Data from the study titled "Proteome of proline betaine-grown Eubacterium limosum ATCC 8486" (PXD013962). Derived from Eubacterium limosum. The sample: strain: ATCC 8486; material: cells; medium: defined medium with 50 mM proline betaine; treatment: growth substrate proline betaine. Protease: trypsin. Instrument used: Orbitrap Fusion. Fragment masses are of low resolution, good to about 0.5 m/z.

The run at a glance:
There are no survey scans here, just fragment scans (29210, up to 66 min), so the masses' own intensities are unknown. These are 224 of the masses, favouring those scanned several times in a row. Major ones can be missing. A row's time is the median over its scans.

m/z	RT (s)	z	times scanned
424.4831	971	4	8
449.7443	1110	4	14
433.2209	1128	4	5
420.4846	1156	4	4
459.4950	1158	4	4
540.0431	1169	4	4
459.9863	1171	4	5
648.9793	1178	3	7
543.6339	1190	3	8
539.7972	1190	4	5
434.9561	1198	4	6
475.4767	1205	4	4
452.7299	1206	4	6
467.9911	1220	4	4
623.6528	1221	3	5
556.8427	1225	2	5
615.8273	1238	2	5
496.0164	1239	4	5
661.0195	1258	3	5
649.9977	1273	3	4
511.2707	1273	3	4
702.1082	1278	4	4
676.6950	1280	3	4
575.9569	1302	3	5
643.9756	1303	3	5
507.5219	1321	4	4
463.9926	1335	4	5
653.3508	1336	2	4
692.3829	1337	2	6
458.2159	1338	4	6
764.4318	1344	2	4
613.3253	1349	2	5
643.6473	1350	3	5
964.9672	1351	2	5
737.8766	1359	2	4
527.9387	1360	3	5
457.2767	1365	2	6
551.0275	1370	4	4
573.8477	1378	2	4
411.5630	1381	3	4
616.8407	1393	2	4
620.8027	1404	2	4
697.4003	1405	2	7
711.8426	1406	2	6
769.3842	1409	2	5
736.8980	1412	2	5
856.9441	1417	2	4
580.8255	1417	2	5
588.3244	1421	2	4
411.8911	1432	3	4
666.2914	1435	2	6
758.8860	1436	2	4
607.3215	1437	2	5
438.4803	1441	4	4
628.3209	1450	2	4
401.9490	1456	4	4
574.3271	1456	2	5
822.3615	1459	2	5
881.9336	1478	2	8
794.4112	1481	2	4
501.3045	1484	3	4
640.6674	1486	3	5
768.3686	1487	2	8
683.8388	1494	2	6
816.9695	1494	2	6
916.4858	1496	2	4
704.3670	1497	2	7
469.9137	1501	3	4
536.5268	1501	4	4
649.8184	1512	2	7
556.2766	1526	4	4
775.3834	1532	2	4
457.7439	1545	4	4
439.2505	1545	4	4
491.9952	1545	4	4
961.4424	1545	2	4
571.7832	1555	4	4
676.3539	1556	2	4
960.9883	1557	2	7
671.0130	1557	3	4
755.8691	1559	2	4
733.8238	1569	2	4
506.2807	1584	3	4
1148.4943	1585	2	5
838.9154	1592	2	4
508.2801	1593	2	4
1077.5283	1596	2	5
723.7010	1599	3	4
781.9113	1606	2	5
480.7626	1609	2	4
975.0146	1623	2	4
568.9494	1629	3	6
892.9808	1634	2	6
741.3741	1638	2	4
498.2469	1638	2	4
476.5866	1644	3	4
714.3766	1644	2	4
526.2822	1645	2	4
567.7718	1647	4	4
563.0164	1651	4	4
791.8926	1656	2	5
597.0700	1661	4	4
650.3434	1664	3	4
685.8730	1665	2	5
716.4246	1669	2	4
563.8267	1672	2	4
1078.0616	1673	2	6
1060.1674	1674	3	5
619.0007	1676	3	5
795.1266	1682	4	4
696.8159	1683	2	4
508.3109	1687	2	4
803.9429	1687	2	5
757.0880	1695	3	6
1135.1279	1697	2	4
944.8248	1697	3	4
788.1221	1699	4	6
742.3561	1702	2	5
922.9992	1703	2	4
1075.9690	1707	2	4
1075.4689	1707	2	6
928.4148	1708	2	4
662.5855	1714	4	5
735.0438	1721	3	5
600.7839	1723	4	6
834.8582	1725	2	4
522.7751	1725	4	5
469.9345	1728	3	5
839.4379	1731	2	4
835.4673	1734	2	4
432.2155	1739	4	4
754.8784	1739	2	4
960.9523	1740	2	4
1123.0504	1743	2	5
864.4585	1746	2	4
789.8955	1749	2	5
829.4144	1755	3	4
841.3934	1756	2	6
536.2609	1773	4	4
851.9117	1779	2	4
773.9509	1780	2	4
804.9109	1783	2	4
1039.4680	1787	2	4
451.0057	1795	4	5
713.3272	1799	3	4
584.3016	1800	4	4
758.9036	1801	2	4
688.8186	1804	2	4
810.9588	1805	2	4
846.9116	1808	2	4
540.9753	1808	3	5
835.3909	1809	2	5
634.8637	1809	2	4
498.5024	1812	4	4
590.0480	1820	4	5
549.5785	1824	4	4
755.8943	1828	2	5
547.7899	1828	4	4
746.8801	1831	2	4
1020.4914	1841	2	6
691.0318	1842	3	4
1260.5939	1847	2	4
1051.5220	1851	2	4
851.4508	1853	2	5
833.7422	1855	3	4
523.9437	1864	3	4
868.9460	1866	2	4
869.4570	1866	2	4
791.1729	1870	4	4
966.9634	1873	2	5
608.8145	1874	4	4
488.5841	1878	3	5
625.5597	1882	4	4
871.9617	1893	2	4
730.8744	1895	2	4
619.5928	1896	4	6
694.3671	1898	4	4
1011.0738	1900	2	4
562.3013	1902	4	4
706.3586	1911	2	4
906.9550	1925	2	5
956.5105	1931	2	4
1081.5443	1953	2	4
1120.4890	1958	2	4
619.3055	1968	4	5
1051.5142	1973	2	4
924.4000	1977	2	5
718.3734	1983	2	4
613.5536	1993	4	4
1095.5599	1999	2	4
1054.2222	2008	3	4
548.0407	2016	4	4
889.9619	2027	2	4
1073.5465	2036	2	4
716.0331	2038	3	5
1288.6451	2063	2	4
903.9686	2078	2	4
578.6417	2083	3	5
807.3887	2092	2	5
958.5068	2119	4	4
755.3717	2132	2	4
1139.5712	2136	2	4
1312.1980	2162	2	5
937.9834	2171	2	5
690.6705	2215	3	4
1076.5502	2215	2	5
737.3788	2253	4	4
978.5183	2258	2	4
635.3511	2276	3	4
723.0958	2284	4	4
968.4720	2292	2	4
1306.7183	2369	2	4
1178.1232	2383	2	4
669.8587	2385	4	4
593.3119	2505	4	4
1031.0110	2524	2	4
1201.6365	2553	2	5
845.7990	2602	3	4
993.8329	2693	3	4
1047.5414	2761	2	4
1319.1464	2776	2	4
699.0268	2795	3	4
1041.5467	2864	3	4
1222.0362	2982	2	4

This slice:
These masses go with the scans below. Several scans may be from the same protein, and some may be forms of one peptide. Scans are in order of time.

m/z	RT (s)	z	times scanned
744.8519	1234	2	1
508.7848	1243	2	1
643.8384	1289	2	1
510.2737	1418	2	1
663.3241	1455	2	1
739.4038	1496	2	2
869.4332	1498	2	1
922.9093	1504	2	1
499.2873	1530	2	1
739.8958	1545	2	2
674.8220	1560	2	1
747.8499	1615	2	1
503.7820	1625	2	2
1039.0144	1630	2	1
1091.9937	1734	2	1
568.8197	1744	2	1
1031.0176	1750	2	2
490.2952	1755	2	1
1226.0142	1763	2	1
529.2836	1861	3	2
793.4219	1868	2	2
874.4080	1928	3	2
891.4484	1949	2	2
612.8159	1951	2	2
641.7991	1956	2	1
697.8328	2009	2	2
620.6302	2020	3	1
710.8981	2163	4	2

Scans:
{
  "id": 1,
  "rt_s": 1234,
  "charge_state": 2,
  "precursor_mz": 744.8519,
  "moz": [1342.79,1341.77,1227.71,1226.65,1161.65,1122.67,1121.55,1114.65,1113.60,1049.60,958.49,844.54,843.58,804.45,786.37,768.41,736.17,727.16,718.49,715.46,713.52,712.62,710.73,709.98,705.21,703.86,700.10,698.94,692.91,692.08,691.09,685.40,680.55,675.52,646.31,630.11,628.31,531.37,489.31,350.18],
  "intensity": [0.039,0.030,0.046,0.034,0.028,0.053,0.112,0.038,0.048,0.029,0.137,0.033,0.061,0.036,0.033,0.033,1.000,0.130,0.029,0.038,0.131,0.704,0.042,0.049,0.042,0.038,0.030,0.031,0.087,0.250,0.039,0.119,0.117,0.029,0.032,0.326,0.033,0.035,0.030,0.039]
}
Peak assignments: 489.31 [y(4)], 685.40 [y(6)], 843.58 [y(8)], 958.49 [y(9)], 1121.55 [y(10)], 630.11 [y(11)²⁺], 680.55 [y(12)²⁺], 531.37 [b(4)], 646.31 [b(5)], 804.45 [b(7)], 1113.60 [b(10)], 1227.71 [b(11)], 1341.77 [y(12)-H2O], 350.18 [b(3)-H2O], 628.31 [b(5)-H2O], 715.46 [b(6)-H2O], 786.37 [b(7)-H2O], 736.17 [p-H2O²⁺], 844.54 [y(8) isotope], 1114.65 [b(10) isotope], 1122.67 [y(10) isotope]
Best match: ETHYDSAPVLNDK
Estimated probability: 99%
From: YhaN AAA domain-containing protein (B2M23_11885, A0AAC9W300)

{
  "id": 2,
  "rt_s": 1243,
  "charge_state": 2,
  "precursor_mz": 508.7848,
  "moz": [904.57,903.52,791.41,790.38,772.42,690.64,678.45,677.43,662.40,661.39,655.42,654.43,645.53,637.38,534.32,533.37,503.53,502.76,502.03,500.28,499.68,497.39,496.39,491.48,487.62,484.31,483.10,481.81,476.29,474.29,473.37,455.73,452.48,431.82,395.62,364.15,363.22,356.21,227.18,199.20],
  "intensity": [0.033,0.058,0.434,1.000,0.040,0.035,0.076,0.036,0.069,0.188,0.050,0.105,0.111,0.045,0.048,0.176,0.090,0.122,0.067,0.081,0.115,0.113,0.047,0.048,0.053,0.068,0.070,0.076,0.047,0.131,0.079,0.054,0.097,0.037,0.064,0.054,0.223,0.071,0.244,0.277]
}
Peak assignments: 363.22 [y(3)], 476.29 [y(4)], 533.37 [y(5)], 661.39 [y(6)], 790.38 [y(7)], 903.52 [y(8)], 452.48 [y(8)²⁺], 227.18 [b(2)], 356.21 [b(3)], 484.31 [b(4)], 654.43 [b(6)], 772.42 [y(7)-H2O], 637.38 [b(6)-NH3], 199.20 [a(2)], 499.68 [p-H2O²⁺], 364.15 [y(3) isotope], 534.32 [y(5) isotope], 655.42 [b(6) isotope], 662.40 [y(6) isotope], 791.41 [y(7) isotope], 904.57 [y(8) isotope]
Best match: LLEQGISEK
Estimated probability: 99%
From: ATPase (B2M23_06235, A0AAC9QT01)

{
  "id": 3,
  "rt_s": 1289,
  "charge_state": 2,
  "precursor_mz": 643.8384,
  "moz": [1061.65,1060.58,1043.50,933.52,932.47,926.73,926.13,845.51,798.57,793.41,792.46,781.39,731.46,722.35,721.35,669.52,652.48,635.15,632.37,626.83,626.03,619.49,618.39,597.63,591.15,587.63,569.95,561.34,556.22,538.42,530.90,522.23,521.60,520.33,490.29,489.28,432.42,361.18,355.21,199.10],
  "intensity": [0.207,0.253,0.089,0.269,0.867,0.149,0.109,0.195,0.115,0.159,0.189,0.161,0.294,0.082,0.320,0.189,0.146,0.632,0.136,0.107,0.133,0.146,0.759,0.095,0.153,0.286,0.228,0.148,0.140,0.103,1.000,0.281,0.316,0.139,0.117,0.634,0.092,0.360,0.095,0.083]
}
Peak assignments: 361.18 [y(3)], 432.42 [y(4)], 489.28 [y(5)], 618.39 [y(6)], 731.46 [y(7)], 845.51 [y(8)], 932.47 [y(9)], 1060.58 [y(10)], 530.90 [y(10)²⁺], 587.63 [y(11)²⁺], 355.21 [b(3)], 669.52 [b(6)], 798.57 [b(7)], 538.42 [b(5)-H2O], 652.48 [b(6)-NH3], 635.15 [p-H2O²⁺], 490.29 [y(5) isotope], 619.49 [y(6) isotope], 933.52 [y(9) isotope], 1061.65 [y(10) isotope]
Best match: ILQSNLEGAGER
Estimated probability: 99%
From: YhaN AAA domain-containing protein (B2M23_11885, A0AAC9W300)

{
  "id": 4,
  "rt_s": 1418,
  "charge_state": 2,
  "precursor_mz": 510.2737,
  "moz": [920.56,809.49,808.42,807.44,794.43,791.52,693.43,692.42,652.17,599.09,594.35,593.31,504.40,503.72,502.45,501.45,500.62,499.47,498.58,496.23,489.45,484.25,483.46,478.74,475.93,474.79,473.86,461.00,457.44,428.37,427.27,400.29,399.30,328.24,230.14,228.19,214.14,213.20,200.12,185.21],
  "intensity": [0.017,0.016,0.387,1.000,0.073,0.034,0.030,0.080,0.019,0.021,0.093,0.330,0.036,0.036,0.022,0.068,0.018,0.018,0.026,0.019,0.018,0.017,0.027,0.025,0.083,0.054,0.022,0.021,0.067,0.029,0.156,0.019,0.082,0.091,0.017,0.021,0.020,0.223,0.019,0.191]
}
Peak assignments: 593.31 [y(5)], 692.42 [y(6)], 807.44 [y(7)], 461.00 [y(8)²⁺], 213.20 [b(2)], 328.24 [b(3)], 427.27 [b(4)], 185.21 [a(2)], 399.30 [a(4)], 501.45 [p-H2O²⁺], 428.37 [b(4) isotope], 594.35 [y(5) isotope], 693.43 [y(6) isotope], 808.42 [y(7) isotope]
Best match: VIDVPGYEK
Estimated probability: 99%
From: ATPase (B2M23_06235, A0AAC9QT01)

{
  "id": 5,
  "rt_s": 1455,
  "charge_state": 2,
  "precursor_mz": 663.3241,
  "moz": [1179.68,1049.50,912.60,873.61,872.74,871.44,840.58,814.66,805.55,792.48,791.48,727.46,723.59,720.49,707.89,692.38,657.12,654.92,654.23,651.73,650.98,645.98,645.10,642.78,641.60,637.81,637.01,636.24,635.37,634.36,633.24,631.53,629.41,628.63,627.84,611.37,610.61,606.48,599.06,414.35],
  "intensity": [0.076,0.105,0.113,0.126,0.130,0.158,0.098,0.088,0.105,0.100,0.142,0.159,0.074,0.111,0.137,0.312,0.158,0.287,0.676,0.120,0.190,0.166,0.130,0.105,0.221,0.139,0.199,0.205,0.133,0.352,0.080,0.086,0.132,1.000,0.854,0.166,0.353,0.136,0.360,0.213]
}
Peak assignments: 692.38 [y(7)], 1049.50 [y(10)], 634.36 [b(5)], 1179.68 [b(11)], 805.55 [y(8) or b(8)], 654.23 [p-H2O²⁺]
Best match: LYDELGGGNM[Oxidation]IK
Estimated probability: 99%
From: YhaN AAA domain-containing protein (B2M23_11885, A0AAC9W300)

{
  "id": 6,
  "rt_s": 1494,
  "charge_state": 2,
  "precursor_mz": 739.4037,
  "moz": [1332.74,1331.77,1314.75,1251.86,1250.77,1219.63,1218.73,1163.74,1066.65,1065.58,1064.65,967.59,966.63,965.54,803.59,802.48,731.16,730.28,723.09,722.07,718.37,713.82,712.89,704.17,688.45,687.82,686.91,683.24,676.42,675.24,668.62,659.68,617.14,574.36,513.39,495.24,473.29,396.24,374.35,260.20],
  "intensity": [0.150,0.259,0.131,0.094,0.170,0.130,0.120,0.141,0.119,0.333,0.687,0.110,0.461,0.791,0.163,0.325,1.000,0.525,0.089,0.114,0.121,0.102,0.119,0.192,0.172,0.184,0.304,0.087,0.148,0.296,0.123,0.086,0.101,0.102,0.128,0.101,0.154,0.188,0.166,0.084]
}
Peak assignments: 260.20 [y(2)], 374.35 [y(3)], 473.29 [y(4)], 574.36 [y(5)], 688.45 [y(6)], 802.48 [y(7)], 965.54 [y(8)], 1064.65 [y(9)], 1163.74 [y(10)], 1250.77 [y(11)], 683.24 [y(12)²⁺], 513.39 [b(5)], 1218.73 [b(11)], 1331.77 [b(12)], 617.14 [y(11)-H2O²⁺], 396.24 [b(4)-H2O], 495.24 [b(5)-H2O], 1314.75 [b(12)-NH3], 730.28 [p-H2O²⁺], 803.59 [y(7) isotope], 966.63 [y(8) isotope], 1065.58 [y(9) isotope], 1251.86 [y(11) isotope], 1332.74 [b(12) isotope]
Best match: INSVVYNNTVNIK
Estimated probability: 99%
From: YhaN AAA domain-containing protein (B2M23_11885, A0AAC9W300)

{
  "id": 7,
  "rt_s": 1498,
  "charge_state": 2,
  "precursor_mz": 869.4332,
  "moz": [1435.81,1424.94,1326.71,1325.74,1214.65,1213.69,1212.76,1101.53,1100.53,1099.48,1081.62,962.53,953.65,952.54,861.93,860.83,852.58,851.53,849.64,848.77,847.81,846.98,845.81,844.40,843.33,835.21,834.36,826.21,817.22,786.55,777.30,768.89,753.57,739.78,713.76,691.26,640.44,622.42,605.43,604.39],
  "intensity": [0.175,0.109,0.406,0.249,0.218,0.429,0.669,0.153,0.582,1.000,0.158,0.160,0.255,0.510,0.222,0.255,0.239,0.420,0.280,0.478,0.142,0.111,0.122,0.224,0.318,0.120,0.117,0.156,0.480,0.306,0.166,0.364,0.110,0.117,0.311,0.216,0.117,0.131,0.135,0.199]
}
Peak assignments: 604.39 [y(5)], 691.26 [y(6)], 851.53 [y(7)], 952.54 [y(8)], 1099.48 [y(9)], 1212.76 [y(10)], 1325.74 [y(11)], 1424.94 [y(12)], 777.30 [y(13)²⁺], 786.55 [b(7)], 1435.81 [b(13)], 834.36 [y(7)-NH3], 1081.62 [y(9)-H2O], 622.42 [b(6)-NH3], 860.83 [p-H2O²⁺], 852.58 [y(7) isotope], 953.65 [y(8) isotope], 1100.53 [y(9) isotope], 1213.69 [y(10) isotope]
Best match: GQQVLLFTC[Carbamidomethyl]SGDEKR
Estimated probability: 99%
From: YhaN AAA domain-containing protein (B2M23_11885, A0AAC9W300)

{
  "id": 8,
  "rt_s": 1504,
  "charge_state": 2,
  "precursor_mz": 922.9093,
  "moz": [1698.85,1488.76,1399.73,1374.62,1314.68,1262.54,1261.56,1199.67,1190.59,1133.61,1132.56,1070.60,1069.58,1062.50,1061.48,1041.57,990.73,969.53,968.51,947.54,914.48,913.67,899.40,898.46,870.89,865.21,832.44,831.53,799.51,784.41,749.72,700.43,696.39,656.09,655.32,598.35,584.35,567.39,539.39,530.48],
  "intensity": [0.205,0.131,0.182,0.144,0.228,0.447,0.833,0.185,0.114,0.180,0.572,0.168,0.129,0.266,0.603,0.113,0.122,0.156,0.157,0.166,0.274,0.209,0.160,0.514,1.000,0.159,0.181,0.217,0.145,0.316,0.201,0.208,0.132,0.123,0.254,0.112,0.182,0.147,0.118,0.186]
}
Peak assignments: 598.35 [y(4)], 655.32 [y(5)], 898.46 [y(7)], 1061.48 [y(8)], 1132.56 [y(9)], 1261.56 [y(10)], 1374.62 [y(11)], 1488.76 [y(12)], 584.35 [b(6)], 947.54 [b(9)], 1190.59 [b(11)], 1698.85 [b(15)], 567.39 [b(6)-NH3], 696.39 [b(7)-NH3], 784.41 [y(6) or b(8)], 899.40 [y(7) isotope], 1062.50 [y(8) isotope], 1133.61 [y(9) isotope], 1262.54 [y(10) isotope]
Best match: AGVENIEAYNEGC[Carbamidomethyl]QYK
Estimated probability: 99%
From: YhaN AAA domain-containing protein (B2M23_11885, A0AAC9W300)

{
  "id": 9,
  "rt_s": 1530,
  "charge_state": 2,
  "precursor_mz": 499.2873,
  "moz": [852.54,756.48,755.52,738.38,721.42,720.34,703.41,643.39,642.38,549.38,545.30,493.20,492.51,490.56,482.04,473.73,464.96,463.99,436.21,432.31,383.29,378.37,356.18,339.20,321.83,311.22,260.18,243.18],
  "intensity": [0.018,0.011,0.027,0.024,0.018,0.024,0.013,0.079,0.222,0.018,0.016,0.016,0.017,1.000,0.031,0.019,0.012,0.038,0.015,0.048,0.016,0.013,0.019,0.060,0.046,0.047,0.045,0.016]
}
Peak assignments: 260.18 [y(2)], 432.31 [y(4)], 642.38 [y(6)], 321.83 [y(6)²⁺], 755.52 [y(7)], 738.38 [b(7)], 339.20 [b(3)-NH3], 720.34 [b(7)-H2O], 490.56 [p-H2O²⁺], 643.39 [y(6) isotope], 756.48 [y(7) isotope]
Best match: QNLPLGDLK
Estimated probability: 99%
From: YhaN AAA domain-containing protein (B2M23_11885, A0AAC9W300)

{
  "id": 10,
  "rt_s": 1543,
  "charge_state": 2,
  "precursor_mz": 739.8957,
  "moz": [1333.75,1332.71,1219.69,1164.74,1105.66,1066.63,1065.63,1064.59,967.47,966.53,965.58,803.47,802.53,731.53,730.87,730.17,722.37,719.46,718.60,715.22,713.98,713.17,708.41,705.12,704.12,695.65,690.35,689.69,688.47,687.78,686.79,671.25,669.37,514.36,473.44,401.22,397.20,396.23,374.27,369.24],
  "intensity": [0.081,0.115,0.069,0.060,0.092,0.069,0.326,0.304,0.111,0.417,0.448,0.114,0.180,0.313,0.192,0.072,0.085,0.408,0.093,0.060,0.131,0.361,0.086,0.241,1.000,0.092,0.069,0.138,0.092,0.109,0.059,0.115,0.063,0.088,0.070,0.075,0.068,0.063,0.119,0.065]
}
Compared with scan 6, the neutral mass is about 0.98 Da heavier. Shared peaks include that scan's y(3), y(4), y(6), y(7), y(8) and y(9).
Peak assignments: 374.27 [y(3)], 473.44 [y(4)], 688.47 [y(6)], 802.53 [y(7)], 965.58 [y(8)], 1064.59 [y(9)], 514.36 [b(5)], 1105.66 [b(10)], 1219.69 [b(11)], 1332.71 [b(12)], 397.20 [b(4)-H2O], 730.87 [p-H2O²⁺], 803.47 [y(7) isotope], 1333.75 [b(12) isotope]
Best match: IN[Deamidated]SVVYNNTVNIK
Estimated probability: 80%
Competing matches: INSVVYNN[Deamidated]TVNIK [10%]
From: YhaN AAA domain-containing protein (B2M23_11885, A0AAC9W300)

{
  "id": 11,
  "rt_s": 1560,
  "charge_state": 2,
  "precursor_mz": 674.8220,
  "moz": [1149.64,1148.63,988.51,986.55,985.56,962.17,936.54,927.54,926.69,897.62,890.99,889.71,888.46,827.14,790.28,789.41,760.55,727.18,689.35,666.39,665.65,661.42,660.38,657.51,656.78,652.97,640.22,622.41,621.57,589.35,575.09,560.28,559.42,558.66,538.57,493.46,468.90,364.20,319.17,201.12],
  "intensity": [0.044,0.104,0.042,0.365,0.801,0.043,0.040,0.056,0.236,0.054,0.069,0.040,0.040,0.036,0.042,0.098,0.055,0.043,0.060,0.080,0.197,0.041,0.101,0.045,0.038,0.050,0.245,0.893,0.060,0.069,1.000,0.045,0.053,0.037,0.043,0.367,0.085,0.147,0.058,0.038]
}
Peak assignments: 589.35 [y(5)], 660.38 [y(6)], 789.41 [y(7)], 888.46 [y(8)], 985.56 [y(9)], 493.46 [y(9)²⁺], 1148.63 [y(10)], 575.09 [y(10)²⁺], 201.12 [b(2)], 364.20 [b(3)], 560.28 [b(5)], 689.35 [b(6)], 988.51 [b(9)], 665.65 [p-H2O²⁺], 790.28 [y(7) isotope], 986.55 [y(9) isotope], 1149.64 [y(10) isotope]
Best match: AEYPVEADLADR
Estimated probability: 99%
From: ATPase (B2M23_06235, A0AAC9QT01)

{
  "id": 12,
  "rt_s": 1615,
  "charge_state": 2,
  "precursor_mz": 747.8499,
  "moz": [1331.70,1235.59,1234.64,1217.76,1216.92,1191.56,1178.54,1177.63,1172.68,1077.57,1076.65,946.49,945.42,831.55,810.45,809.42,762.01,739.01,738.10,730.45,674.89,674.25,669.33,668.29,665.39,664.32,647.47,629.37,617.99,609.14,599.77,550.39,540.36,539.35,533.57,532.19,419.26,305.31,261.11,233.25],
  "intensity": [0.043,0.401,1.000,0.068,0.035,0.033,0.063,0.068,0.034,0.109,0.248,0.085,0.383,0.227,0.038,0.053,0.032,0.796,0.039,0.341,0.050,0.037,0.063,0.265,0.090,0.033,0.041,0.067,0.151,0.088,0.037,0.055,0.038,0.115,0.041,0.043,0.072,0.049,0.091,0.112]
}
Peak assignments: 305.31 [y(3)], 539.35 [y(5)], 668.29 [y(6)], 831.55 [y(7)], 945.42 [y(8)], 1076.65 [y(9)], 1177.63 [y(10)], 1234.64 [y(11)], 617.99 [y(11)²⁺], 261.11 [b(2)], 419.26 [b(4)], 550.39 [b(5)], 664.32 [b(6)], 1217.76 [y(11)-NH3], 609.14 [y(11)-H2O²⁺], 665.39 [y(12)-H2O²⁺], 532.19 [b(5)-H2O], 647.47 [b(6)-NH3], 809.42 [b(7)-H2O], 1172.68 [b(10)-H2O], 1331.70 [b(12)-NH3], 233.25 [a(2)], 739.01 [p-H2O²⁺], 540.36 [y(5) isotope], 669.33 [y(6) isotope], 946.49 [y(8) isotope], 1077.57 [y(9) isotope], 1178.54 [y(10) isotope], 1235.59 [y(11) isotope]
Best match: FIGTMNYEYAGTK
Estimated probability: 99%
From: ATPase (B2M23_06235, A0AAC9QT01)

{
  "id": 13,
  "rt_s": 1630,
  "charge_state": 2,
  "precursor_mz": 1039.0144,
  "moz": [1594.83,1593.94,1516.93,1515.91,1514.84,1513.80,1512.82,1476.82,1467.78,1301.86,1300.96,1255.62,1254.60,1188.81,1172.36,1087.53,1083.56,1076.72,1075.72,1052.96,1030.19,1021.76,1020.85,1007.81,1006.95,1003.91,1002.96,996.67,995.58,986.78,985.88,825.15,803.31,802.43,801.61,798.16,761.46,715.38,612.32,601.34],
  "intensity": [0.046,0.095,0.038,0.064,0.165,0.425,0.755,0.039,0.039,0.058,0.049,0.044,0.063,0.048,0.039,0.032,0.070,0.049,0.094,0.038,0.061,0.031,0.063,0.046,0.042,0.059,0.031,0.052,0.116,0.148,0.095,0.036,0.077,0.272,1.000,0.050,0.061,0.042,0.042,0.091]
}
Peak assignments: 715.38 [y(6)], 1075.72 [y(10)], 1188.81 [y(11)], 1301.86 [y(12)], 1476.82 [b(14)], 612.32 [b(6)-NH3], 601.34 [y(5) or a(6)], 1030.19 [p-H2O²⁺], 1076.72 [y(10) isotope]
Best match: LQGENSM[Oxidation]LISSVSNPVETR
Estimated probability: 90%
From: YhaN AAA domain-containing protein (B2M23_11885, A0AAC9W300)

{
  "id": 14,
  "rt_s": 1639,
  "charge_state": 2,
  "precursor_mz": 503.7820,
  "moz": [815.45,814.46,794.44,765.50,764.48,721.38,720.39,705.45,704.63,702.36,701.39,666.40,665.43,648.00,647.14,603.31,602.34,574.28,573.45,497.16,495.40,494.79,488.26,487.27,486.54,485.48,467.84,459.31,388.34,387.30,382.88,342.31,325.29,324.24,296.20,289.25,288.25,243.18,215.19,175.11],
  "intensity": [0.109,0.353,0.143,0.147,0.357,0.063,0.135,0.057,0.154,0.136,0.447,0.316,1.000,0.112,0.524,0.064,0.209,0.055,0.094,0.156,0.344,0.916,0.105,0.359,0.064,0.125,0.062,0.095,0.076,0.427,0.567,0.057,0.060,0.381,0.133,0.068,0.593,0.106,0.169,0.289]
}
Peak assignments: 175.11 [y(1)], 288.25 [y(2)], 387.30 [y(3)], 665.43 [y(5)], 764.48 [y(6)], 382.88 [y(6)²⁺], 243.18 [b(2)], 342.31 [b(3)], 324.24 [b(3)-H2O], 487.27 [b(4)-H2O], 602.34 [b(5)-H2O], 701.39 [b(6)-H2O], 814.46 [b(7)-H2O], 215.19 [a(2)], 494.79 [p-H2O²⁺], 388.34 [y(3) isotope], 488.26 [b(4)-H2O isotope], 666.40 [y(5) isotope], 702.36 [b(6)-H2O isotope], 765.50 [y(6) isotope], 815.45 [b(7)-H2O isotope]
Best match: EIVYDVIR
Estimated probability: 80%
Competing matches: another sequence or form [20%]
From: ATPase (B2M23_06235, A0AAC9QT01), if the peptide is right

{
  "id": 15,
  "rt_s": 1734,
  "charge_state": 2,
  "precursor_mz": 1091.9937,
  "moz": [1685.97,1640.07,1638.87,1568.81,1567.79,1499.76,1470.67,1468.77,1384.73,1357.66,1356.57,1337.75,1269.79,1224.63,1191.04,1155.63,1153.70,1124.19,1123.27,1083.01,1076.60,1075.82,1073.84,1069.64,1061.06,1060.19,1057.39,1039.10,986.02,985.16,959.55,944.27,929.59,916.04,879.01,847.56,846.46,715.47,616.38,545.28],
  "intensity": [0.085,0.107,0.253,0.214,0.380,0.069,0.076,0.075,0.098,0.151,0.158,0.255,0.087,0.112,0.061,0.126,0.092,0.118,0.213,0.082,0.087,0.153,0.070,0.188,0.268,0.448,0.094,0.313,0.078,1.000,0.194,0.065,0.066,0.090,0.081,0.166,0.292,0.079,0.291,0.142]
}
Peak assignments: 545.28 [y(5)], 616.38 [y(6)], 715.47 [y(7)], 846.46 [y(8)], 959.55 [y(9)], 1155.63 [y(11)], 1269.79 [y(12)], 1384.73 [y(13)], 1499.76 [y(14)], 1685.97 [y(16)], 879.01 [y(17)²⁺], 985.16 [y(19)²⁺], 1224.63 [b(12)], 1337.75 [b(13)], 1468.77 [b(14)], 1567.79 [b(15)], 1638.87 [b(16)], 1083.01 [p-H2O²⁺], 847.56 [y(8) isotope], 1568.81 [b(15) isotope], 1640.07 [b(16) isotope]
Best match: VDPDAGEDDNPVIMVAPDGEK
Estimated probability: 99%
From: YhaN AAA domain-containing protein (B2M23_11885, A0AAC9W300)

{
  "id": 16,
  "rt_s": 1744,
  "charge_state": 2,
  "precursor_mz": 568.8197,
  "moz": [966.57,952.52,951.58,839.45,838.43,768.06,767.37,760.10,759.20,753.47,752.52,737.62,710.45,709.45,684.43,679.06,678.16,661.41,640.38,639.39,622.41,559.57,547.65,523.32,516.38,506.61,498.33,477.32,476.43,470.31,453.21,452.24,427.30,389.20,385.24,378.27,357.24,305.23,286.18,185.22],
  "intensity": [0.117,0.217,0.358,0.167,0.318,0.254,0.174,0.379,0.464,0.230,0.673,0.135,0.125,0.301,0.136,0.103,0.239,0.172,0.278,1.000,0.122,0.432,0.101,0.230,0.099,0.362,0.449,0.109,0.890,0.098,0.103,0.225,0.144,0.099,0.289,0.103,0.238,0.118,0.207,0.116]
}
Peak assignments: 389.20 [y(3)], 476.43 [y(4)], 639.39 [y(5)], 752.52 [y(6)], 966.57 [y(8)], 286.18 [b(3)], 385.24 [b(4)], 498.33 [b(5)], 661.41 [b(6)], 357.24 [a(4)], 470.31 [a(5)], 559.57 [p-H2O²⁺], 477.32 [y(4) isotope], 640.38 [y(5) isotope], 753.47 [y(6) isotope]
Best match: IGDVLYSITR
Estimated probability: 99%
From: YhaN AAA domain-containing protein (B2M23_11885, A0AAC9W300)

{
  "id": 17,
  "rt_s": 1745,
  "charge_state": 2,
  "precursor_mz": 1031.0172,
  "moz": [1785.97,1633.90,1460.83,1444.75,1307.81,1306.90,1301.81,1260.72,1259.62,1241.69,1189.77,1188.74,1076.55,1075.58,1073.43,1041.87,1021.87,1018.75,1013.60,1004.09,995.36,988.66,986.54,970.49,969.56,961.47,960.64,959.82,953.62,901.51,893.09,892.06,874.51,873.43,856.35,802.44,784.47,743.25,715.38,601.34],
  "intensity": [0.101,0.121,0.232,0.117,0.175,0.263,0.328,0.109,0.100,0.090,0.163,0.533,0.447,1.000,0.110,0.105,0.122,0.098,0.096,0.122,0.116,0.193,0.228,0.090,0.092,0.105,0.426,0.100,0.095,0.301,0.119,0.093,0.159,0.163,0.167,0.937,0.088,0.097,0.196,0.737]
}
Compared with scan 13, this peptide measures about 15.99 Da lighter. Shared peaks include scan 13's y(6), y(10), y(11) and y(12). Shifted by that mass: that scan's b(14) to 1460.83.
Peak assignments: 601.34 [y(5)], 715.38 [y(6)], 802.44 [y(7)], 901.51 [y(8)], 988.66 [y(9)], 1075.58 [y(10)], 1188.74 [y(11)], 1301.81 [y(12)], 1633.90 [y(15)], 873.43 [b(8)], 986.54 [b(9)], 1073.43 [b(10)], 1259.62 [b(12)], 1460.83 [b(14)], 1785.97 [b(17)], 784.47 [y(7)-H2O], 743.25 [b(7)-NH3], 856.35 [b(8)-NH3], 969.56 [b(9)-NH3], 1241.69 [b(12)-H2O], 1021.87 [p-H2O²⁺], 1076.55 [y(10) isotope], 1189.77 [y(11) isotope]
Best match: LQGENSMLISSVSNPVETR
Estimated probability: 99%
From: YhaN AAA domain-containing protein (B2M23_11885, A0AAC9W300)

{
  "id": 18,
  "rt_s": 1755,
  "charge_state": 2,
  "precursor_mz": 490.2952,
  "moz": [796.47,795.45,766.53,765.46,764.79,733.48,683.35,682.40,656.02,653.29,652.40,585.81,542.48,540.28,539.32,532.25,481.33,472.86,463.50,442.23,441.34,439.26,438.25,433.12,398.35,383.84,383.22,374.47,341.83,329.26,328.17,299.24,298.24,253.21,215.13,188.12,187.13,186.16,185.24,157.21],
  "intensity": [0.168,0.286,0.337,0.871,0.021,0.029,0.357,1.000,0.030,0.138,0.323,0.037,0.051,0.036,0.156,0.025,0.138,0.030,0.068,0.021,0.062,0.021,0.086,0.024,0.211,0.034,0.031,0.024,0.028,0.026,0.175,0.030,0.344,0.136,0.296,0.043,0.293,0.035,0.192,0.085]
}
Peak assignments: 438.25 [y(4)], 539.32 [y(5)], 652.40 [y(6)], 765.46 [y(7)], 383.22 [y(7)²⁺], 215.13 [b(2)], 328.17 [b(3)], 441.34 [b(4)], 542.48 [b(5)], 187.13 [a(2) or y(2)-NH3], 481.33 [p-H2O²⁺], 439.26 [y(4) isotope], 442.23 [b(4) isotope], 540.28 [y(5) isotope], 653.29 [y(6) isotope], 766.53 [y(7) isotope]
Best match: TLILTSFGK
Estimated probability: 99%
From: YhaN AAA domain-containing protein (B2M23_11885, A0AAC9W300)

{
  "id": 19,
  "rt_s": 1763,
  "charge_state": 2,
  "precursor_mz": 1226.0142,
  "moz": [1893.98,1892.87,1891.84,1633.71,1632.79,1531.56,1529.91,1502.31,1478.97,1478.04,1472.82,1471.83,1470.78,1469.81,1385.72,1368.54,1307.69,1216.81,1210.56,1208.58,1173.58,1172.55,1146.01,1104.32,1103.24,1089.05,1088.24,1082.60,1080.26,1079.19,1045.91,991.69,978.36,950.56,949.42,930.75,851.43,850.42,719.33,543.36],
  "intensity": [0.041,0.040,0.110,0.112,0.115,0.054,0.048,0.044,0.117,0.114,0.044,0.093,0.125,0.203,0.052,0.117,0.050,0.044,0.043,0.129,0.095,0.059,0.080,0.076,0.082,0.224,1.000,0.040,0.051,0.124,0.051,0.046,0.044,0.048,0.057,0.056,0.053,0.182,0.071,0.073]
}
Peak assignments: 719.33 [y(6)], 850.42 [y(7)], 949.42 [y(8)], 1208.58 [y(11)], 1368.54 [y(12)], 1531.56 [y(13)], 1632.79 [y(14)], 1891.84 [y(17)], 1088.24 [y(19)²⁺], 1082.60 [b(9)], 1079.19 [y(19)-H2O²⁺], 1216.81 [p-H2O²⁺], 851.43 [y(7) isotope], 1633.71 [y(14) isotope], 1892.87 [y(17) isotope]
Best match: FKPWGSDTYC[Carbamidomethyl]GAMVMEQDDGR selected as M+1
Estimated probability: 99%
From: YhaN AAA domain-containing protein (B2M23_11885, A0AAC9W300)

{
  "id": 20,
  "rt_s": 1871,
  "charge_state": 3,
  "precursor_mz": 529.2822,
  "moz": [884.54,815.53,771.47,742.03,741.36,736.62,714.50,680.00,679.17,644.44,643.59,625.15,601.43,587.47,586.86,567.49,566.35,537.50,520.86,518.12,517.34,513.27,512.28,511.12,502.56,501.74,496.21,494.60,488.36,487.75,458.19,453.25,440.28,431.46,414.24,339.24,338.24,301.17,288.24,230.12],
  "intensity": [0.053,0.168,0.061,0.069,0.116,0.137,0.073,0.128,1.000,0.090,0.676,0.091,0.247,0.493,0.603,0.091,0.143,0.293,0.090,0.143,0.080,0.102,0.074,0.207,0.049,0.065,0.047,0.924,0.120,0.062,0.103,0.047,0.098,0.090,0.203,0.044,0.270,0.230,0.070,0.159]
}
Peak assignments: 338.24 [y(2)], 453.25 [y(3)], 566.35 [y(4)], 431.46 [y(7)²⁺], 487.75 [y(8)²⁺], 537.50 [y(9)²⁺], 586.86 [y(10)²⁺], 643.59 [y(11)²⁺], 679.17 [y(12)²⁺], 736.62 [y(13)²⁺], 230.12 [b(2)], 301.17 [b(3)], 414.24 [b(4)], 513.27 [b(5)], 511.12 [b(10)²⁺], 625.15 [b(12)²⁺], 496.21 [b(5)-NH3], 501.74 [b(10)-H2O²⁺]
Best match: NDALVVLHSALDYR
Estimated probability: 99%
From: ATPase (B2M23_06235, A0AAC9QT01)

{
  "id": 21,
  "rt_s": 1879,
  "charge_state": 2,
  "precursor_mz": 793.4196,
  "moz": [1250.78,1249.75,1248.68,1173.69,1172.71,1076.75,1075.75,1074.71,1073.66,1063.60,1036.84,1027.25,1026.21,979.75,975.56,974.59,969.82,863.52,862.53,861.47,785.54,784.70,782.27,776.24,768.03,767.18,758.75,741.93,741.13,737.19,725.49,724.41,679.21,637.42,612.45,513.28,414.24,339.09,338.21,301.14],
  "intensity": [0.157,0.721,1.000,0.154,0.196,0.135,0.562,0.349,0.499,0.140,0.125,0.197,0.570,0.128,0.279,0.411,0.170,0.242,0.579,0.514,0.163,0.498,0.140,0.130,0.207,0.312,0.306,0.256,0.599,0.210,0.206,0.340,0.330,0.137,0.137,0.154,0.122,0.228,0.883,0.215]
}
Same neutral mass as scan 20, at another charge and at about the same time. Shared peaks include that scan's b(3), b(4), b(5), y(2) and y(12)²⁺.
Peak assignments: 338.21 [y(2)], 637.42 [y(5)], 724.41 [y(6)], 861.47 [y(7)], 974.59 [y(8)], 1073.66 [y(9)], 1172.71 [y(10)], 679.21 [y(12)²⁺], 301.14 [b(3)], 414.24 [b(4)], 513.28 [b(5)], 612.45 [b(6)], 725.49 [b(7)], 862.53 [b(8)], 1248.68 [b(12)], 784.70 [p-H2O²⁺], 863.52 [b(8) isotope], 975.56 [y(8) isotope], 1074.71 [y(9) isotope], 1173.69 [y(10) isotope], 1249.75 [b(12) isotope]
Best match: NDALVVLHSALDYR
Estimated probability: 99%
From: ATPase (B2M23_06235, A0AAC9QT01)

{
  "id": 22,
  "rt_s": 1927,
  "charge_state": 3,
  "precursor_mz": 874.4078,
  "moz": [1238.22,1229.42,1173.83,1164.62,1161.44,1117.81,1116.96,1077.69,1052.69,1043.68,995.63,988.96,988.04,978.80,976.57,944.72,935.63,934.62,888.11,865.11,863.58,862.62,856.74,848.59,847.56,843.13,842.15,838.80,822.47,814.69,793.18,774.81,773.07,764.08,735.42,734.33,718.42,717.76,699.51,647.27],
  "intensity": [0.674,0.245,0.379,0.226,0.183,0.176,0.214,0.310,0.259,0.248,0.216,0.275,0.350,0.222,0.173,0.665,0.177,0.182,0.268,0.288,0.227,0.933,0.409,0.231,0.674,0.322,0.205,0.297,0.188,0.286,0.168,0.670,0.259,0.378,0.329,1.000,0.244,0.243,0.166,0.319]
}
Peak assignments: 647.27 [y(5)], 734.33 [y(6)], 847.56 [y(7)], 976.57 [y(8)], 1077.69 [y(9)], 773.07 [b(13)²⁺], 888.11 [b(15)²⁺], 944.72 [b(16)²⁺], 988.04 [b(17)²⁺], 1173.83 [b(20)²⁺], 1238.22 [b(21)²⁺], 934.62 [b(8)-H2O], 699.51 [b(12)-H2O²⁺], 764.08 [b(13)-H2O²⁺], 814.69 [b(14)-H2O²⁺], 1043.68 [b(18)-H2O²⁺], 1164.62 [b(10)-NH3 or b(20)-H2O²⁺], 735.42 [y(6) isotope], 848.59 [y(7) isotope]
Best match: ELEEVTHNQTSFETELSEELEK
Estimated probability: 90%
From: YhaN AAA domain-containing protein (B2M23_11885, A0AAC9W300)

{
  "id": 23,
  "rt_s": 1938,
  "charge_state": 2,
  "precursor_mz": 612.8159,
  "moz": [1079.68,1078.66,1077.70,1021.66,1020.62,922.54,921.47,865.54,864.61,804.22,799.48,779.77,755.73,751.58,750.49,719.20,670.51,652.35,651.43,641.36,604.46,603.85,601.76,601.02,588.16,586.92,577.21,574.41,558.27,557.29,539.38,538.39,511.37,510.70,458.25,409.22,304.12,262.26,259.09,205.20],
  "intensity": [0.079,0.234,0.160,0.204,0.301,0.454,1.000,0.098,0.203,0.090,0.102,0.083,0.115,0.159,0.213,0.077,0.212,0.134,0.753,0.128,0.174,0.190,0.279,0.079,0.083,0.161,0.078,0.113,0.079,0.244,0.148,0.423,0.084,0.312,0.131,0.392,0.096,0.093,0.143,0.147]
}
Peak assignments: 262.26 [y(2)], 409.22 [y(3)], 538.39 [y(4)], 651.43 [y(5)], 750.49 [y(6)], 864.61 [y(7)], 921.47 [y(8)], 1020.62 [y(9)], 510.70 [y(9)²⁺], 1077.70 [y(10)], 205.20 [b(2)], 304.12 [b(3)], 574.41 [b(6)], 1078.66 [b(10)], 458.25 [b(5)-NH3], 557.29 [b(6)-NH3], 670.51 [b(7)-NH3], 799.48 [b(8)-NH3], 603.85 [p-H2O²⁺], 558.27 [b(6)-NH3 isotope], 652.35 [y(5) isotope], 865.54 [y(7) isotope], 922.54 [y(8) isotope], 1021.66 [y(9) isotope], 1079.68 [b(10) isotope]
Best match: FGVGNVLEFDK
Estimated probability: 99%
From: YhaN AAA domain-containing protein (B2M23_11885, A0AAC9W300)

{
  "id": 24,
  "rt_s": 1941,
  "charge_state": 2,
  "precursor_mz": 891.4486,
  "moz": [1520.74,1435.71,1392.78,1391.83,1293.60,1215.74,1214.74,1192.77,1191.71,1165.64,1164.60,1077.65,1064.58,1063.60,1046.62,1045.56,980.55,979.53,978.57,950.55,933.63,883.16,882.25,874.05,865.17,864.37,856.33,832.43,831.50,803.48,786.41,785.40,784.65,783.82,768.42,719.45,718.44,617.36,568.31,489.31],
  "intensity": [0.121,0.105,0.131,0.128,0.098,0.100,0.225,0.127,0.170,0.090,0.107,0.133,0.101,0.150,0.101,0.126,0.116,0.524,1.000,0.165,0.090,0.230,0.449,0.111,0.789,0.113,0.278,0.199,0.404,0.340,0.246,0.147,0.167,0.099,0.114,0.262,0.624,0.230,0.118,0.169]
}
Peak assignments: 489.31 [y(4)], 617.36 [y(5)], 718.44 [y(6)], 831.50 [y(7)], 978.57 [y(8)], 1077.65 [y(9)], 1191.71 [y(10)], 1435.71 [y(12)], 803.48 [b(7)], 950.55 [b(8)], 1063.60 [b(9)], 1164.60 [b(10)], 1391.83 [b(12)], 1520.74 [b(13)], 786.41 [b(7)-NH3], 1045.56 [b(9)-H2O], 882.25 [p-H2O²⁺], 719.45 [y(6) isotope], 832.43 [y(7) isotope], 979.53 [y(8) isotope], 1046.62 [b(9)-H2O isotope], 1064.58 [b(9) isotope], 1165.64 [b(10) isotope], 1192.77 [y(10) isotope], 1392.78 [b(12) isotope]
Best match: LTMDENVFLTQVENK selected as M+1
Estimated probability: 90%
From: YhaN AAA domain-containing protein (B2M23_11885, A0AAC9W300)

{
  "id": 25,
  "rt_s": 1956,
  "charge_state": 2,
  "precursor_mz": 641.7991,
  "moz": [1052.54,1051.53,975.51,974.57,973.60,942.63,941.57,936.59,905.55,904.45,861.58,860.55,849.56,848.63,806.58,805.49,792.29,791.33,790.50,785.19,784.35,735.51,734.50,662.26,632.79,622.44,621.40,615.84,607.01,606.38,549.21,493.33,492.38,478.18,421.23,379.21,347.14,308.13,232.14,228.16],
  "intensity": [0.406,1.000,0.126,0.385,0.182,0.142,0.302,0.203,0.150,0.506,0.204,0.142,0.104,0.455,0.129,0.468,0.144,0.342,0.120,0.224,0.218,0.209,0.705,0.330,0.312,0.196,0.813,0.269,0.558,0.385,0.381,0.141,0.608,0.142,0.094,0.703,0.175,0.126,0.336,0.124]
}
Peak assignments: 379.21 [y(3)], 492.38 [y(4)], 621.40 [y(5)], 734.50 [y(6)], 805.49 [y(7)], 936.59 [y(8)], 1051.53 [y(9)], 606.38 [y(10)²⁺], 347.14 [b(3)], 478.18 [b(4)], 549.21 [b(5)], 662.26 [b(6)], 791.33 [b(7)], 904.45 [b(8)], 232.14 [y(2) or b(2)], 632.79 [p-H2O²⁺], 493.33 [y(4) isotope], 622.44 [y(5) isotope], 735.51 [y(6) isotope], 792.29 [b(7) isotope], 806.58 [y(7) isotope], 905.55 [b(8) isotope], 1052.54 [y(9) isotope]
Best match: AC[Carbamidomethyl]DMALEIFGR
Estimated probability: 99%
From: YhaN AAA domain-containing protein (B2M23_11885, A0AAC9W300)

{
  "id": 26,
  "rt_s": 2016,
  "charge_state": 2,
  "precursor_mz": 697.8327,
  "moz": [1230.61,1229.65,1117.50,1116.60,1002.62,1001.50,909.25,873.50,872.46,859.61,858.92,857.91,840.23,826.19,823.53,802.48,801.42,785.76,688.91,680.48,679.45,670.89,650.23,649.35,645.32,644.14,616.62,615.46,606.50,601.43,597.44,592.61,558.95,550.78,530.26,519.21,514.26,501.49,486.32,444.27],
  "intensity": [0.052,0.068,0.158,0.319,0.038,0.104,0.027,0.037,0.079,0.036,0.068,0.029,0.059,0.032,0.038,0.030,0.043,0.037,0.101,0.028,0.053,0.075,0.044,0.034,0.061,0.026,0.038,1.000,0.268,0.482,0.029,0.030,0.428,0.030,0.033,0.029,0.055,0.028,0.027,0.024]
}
Peak assignments: 514.26 [b(4)], 801.42 [b(6)], 872.46 [b(7)], 1001.50 [b(8)], 1116.60 [b(9)], 558.95 [b(9)²⁺], 1229.65 [b(10)], 615.46 [b(10)²⁺], 606.50 [b(10)-H2O²⁺], 486.32 [a(4)], 688.91 [p-H2O²⁺], 873.50 [b(7) isotope], 1002.62 [b(8) isotope], 1117.50 [b(9) isotope], 1230.61 [b(10) isotope]
Best match: IREDWTAEDIF
Estimated probability: 99%
From: ATPase (B2M23_06235, A0AAC9QT01)

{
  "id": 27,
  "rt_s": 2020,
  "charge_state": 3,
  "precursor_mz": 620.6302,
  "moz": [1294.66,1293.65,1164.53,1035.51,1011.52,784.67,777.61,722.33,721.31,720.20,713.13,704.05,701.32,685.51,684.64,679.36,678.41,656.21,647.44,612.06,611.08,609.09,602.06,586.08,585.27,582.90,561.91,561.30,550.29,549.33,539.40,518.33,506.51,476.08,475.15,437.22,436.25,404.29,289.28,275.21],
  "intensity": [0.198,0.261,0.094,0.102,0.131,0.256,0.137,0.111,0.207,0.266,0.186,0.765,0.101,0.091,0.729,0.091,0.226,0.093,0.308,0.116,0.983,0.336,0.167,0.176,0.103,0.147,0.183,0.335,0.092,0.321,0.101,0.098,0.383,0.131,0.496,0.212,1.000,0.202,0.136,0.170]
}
Peak assignments: 289.28 [y(2)], 436.25 [y(3)], 549.33 [y(4)], 678.41 [y(5)], 561.30 [y(9)²⁺], 611.08 [y(10)²⁺], 684.64 [y(11)²⁺], 720.20 [y(12)²⁺], 784.67 [y(13)²⁺], 656.21 [b(11)²⁺], 713.13 [b(12)²⁺], 602.06 [y(10)-H2O²⁺], 475.15 [b(4)-H2O], 1035.51 [b(9)-H2O], 518.33 [b(9)-H2O²⁺], 1164.53 [b(10)-H2O], 582.90 [b(10)-H2O²⁺], 1293.65 [b(11)-H2O], 647.44 [b(11)-H2O²⁺], 704.05 [b(12)-H2O²⁺], 777.61 [b(13)-H2O²⁺], 275.21 [b(2)-H2O or y(4)²⁺], 404.29 [y(6)²⁺ or b(3)-H2O], 437.22 [y(3) isotope], 476.08 [b(4)-H2O isotope], 550.29 [y(4) isotope], 679.36 [y(5) isotope], 1294.66 [b(11)-H2O isotope]
Best match: EYEAFVDKAEEIFNR
Estimated probability: 99%
From: YhaN AAA domain-containing protein (B2M23_11885, A0AAC9W300)

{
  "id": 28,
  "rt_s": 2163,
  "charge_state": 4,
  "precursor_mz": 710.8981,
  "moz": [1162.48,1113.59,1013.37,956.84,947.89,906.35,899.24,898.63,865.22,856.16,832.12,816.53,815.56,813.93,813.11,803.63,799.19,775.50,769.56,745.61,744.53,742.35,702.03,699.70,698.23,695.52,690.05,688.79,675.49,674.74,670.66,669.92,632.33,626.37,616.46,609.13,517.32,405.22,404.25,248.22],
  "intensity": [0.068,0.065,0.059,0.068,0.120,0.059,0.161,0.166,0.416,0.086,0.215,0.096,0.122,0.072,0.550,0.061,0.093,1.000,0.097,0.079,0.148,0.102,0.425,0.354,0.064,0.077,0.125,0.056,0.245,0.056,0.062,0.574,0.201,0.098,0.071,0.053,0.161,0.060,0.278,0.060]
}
Peak assignments: none
Best match: no confident match

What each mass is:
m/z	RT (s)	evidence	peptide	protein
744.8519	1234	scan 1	ETHYDSAPVLNDK	YhaN AAA domain-containing protein (A0AAC9W300)
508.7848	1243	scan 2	LLEQGISEK	ATPase (A0AAC9QT01)
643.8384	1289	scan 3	ILQSNLEGAGER	YhaN AAA domain-containing protein (A0AAC9W300)
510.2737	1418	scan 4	VIDVPGYEK	ATPase (A0AAC9QT01)
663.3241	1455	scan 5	LYDELGGGNM[Oxidation]IK	YhaN AAA domain-containing protein (A0AAC9W300)
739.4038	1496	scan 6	INSVVYNNTVNIK	YhaN AAA domain-containing protein (A0AAC9W300)
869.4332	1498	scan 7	GQQVLLFTC[Carbamidomethyl]SGDEKR	YhaN AAA domain-containing protein (A0AAC9W300)
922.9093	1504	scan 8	AGVENIEAYNEGC[Carbamidomethyl]QYK	YhaN AAA domain-containing protein (A0AAC9W300)
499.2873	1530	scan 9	QNLPLGDLK	YhaN AAA domain-containing protein (A0AAC9W300)
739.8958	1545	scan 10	IN[Deamidated]SVVYNNTVNIK (site uncertain)	YhaN AAA domain-containing protein (A0AAC9W300)
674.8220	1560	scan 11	AEYPVEADLADR	ATPase (A0AAC9QT01)
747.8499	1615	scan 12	FIGTMNYEYAGTK	ATPase (A0AAC9QT01)
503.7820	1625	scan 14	EIVYDVIR (uncertain)	ATPase (A0AAC9QT01), if the peptide is right
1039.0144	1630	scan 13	LQGENSM[Oxidation]LISSVSNPVETR	YhaN AAA domain-containing protein (A0AAC9W300)
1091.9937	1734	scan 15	VDPDAGEDDNPVIMVAPDGEK	YhaN AAA domain-containing protein (A0AAC9W300)
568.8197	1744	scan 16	IGDVLYSITR	YhaN AAA domain-containing protein (A0AAC9W300)
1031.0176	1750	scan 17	LQGENSMLISSVSNPVETR	YhaN AAA domain-containing protein (A0AAC9W300)
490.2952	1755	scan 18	TLILTSFGK	YhaN AAA domain-containing protein (A0AAC9W300)
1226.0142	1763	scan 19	FKPWGSDTYC[Carbamidomethyl]GAMVMEQDDGR selected as M+1	YhaN AAA domain-containing protein (A0AAC9W300)
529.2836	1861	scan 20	NDALVVLHSALDYR	ATPase (A0AAC9QT01)
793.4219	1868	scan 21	NDALVVLHSALDYR	ATPase (A0AAC9QT01)
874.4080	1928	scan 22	ELEEVTHNQTSFETELSEELEK	YhaN AAA domain-containing protein (A0AAC9W300)
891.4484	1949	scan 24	LTMDENVFLTQVENK selected as M+1	YhaN AAA domain-containing protein (A0AAC9W300)
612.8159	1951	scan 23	FGVGNVLEFDK	YhaN AAA domain-containing protein (A0AAC9W300)
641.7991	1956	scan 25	AC[Carbamidomethyl]DMALEIFGR	YhaN AAA domain-containing protein (A0AAC9W300)
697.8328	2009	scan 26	IREDWTAEDIF	ATPase (A0AAC9QT01)
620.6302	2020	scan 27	EYEAFVDKAEEIFNR	YhaN AAA domain-containing protein (A0AAC9W300)
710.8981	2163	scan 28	unknown	-

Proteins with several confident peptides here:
- Scans 1, 3, 5, 6, 7, 8, 9, 10, 13, 15, 16, 17, 18, 19, 22, 23, 24, 25 and 27: 17 peptides of YhaN AAA domain-containing protein (B2M23_11885, A0AAC9W300). These scans cover residues 5-13, 67-87, 125-146, 301-312, 477-491, 495-509, 512-549, 565-597, 614-632, 651-661, 665-687, 730-740 and 771-785 of its 799 residues.
- Scans 2, 4, 11, 12, 20, 21 and 26: 6 peptides of ATPase (B2M23_06235, A0AAC9QT01). These scans cover residues 7-15, 25-36, 140-153, 155-163, 172-184 and 294-304 of its 304 residues. Scan 14 may belong here too.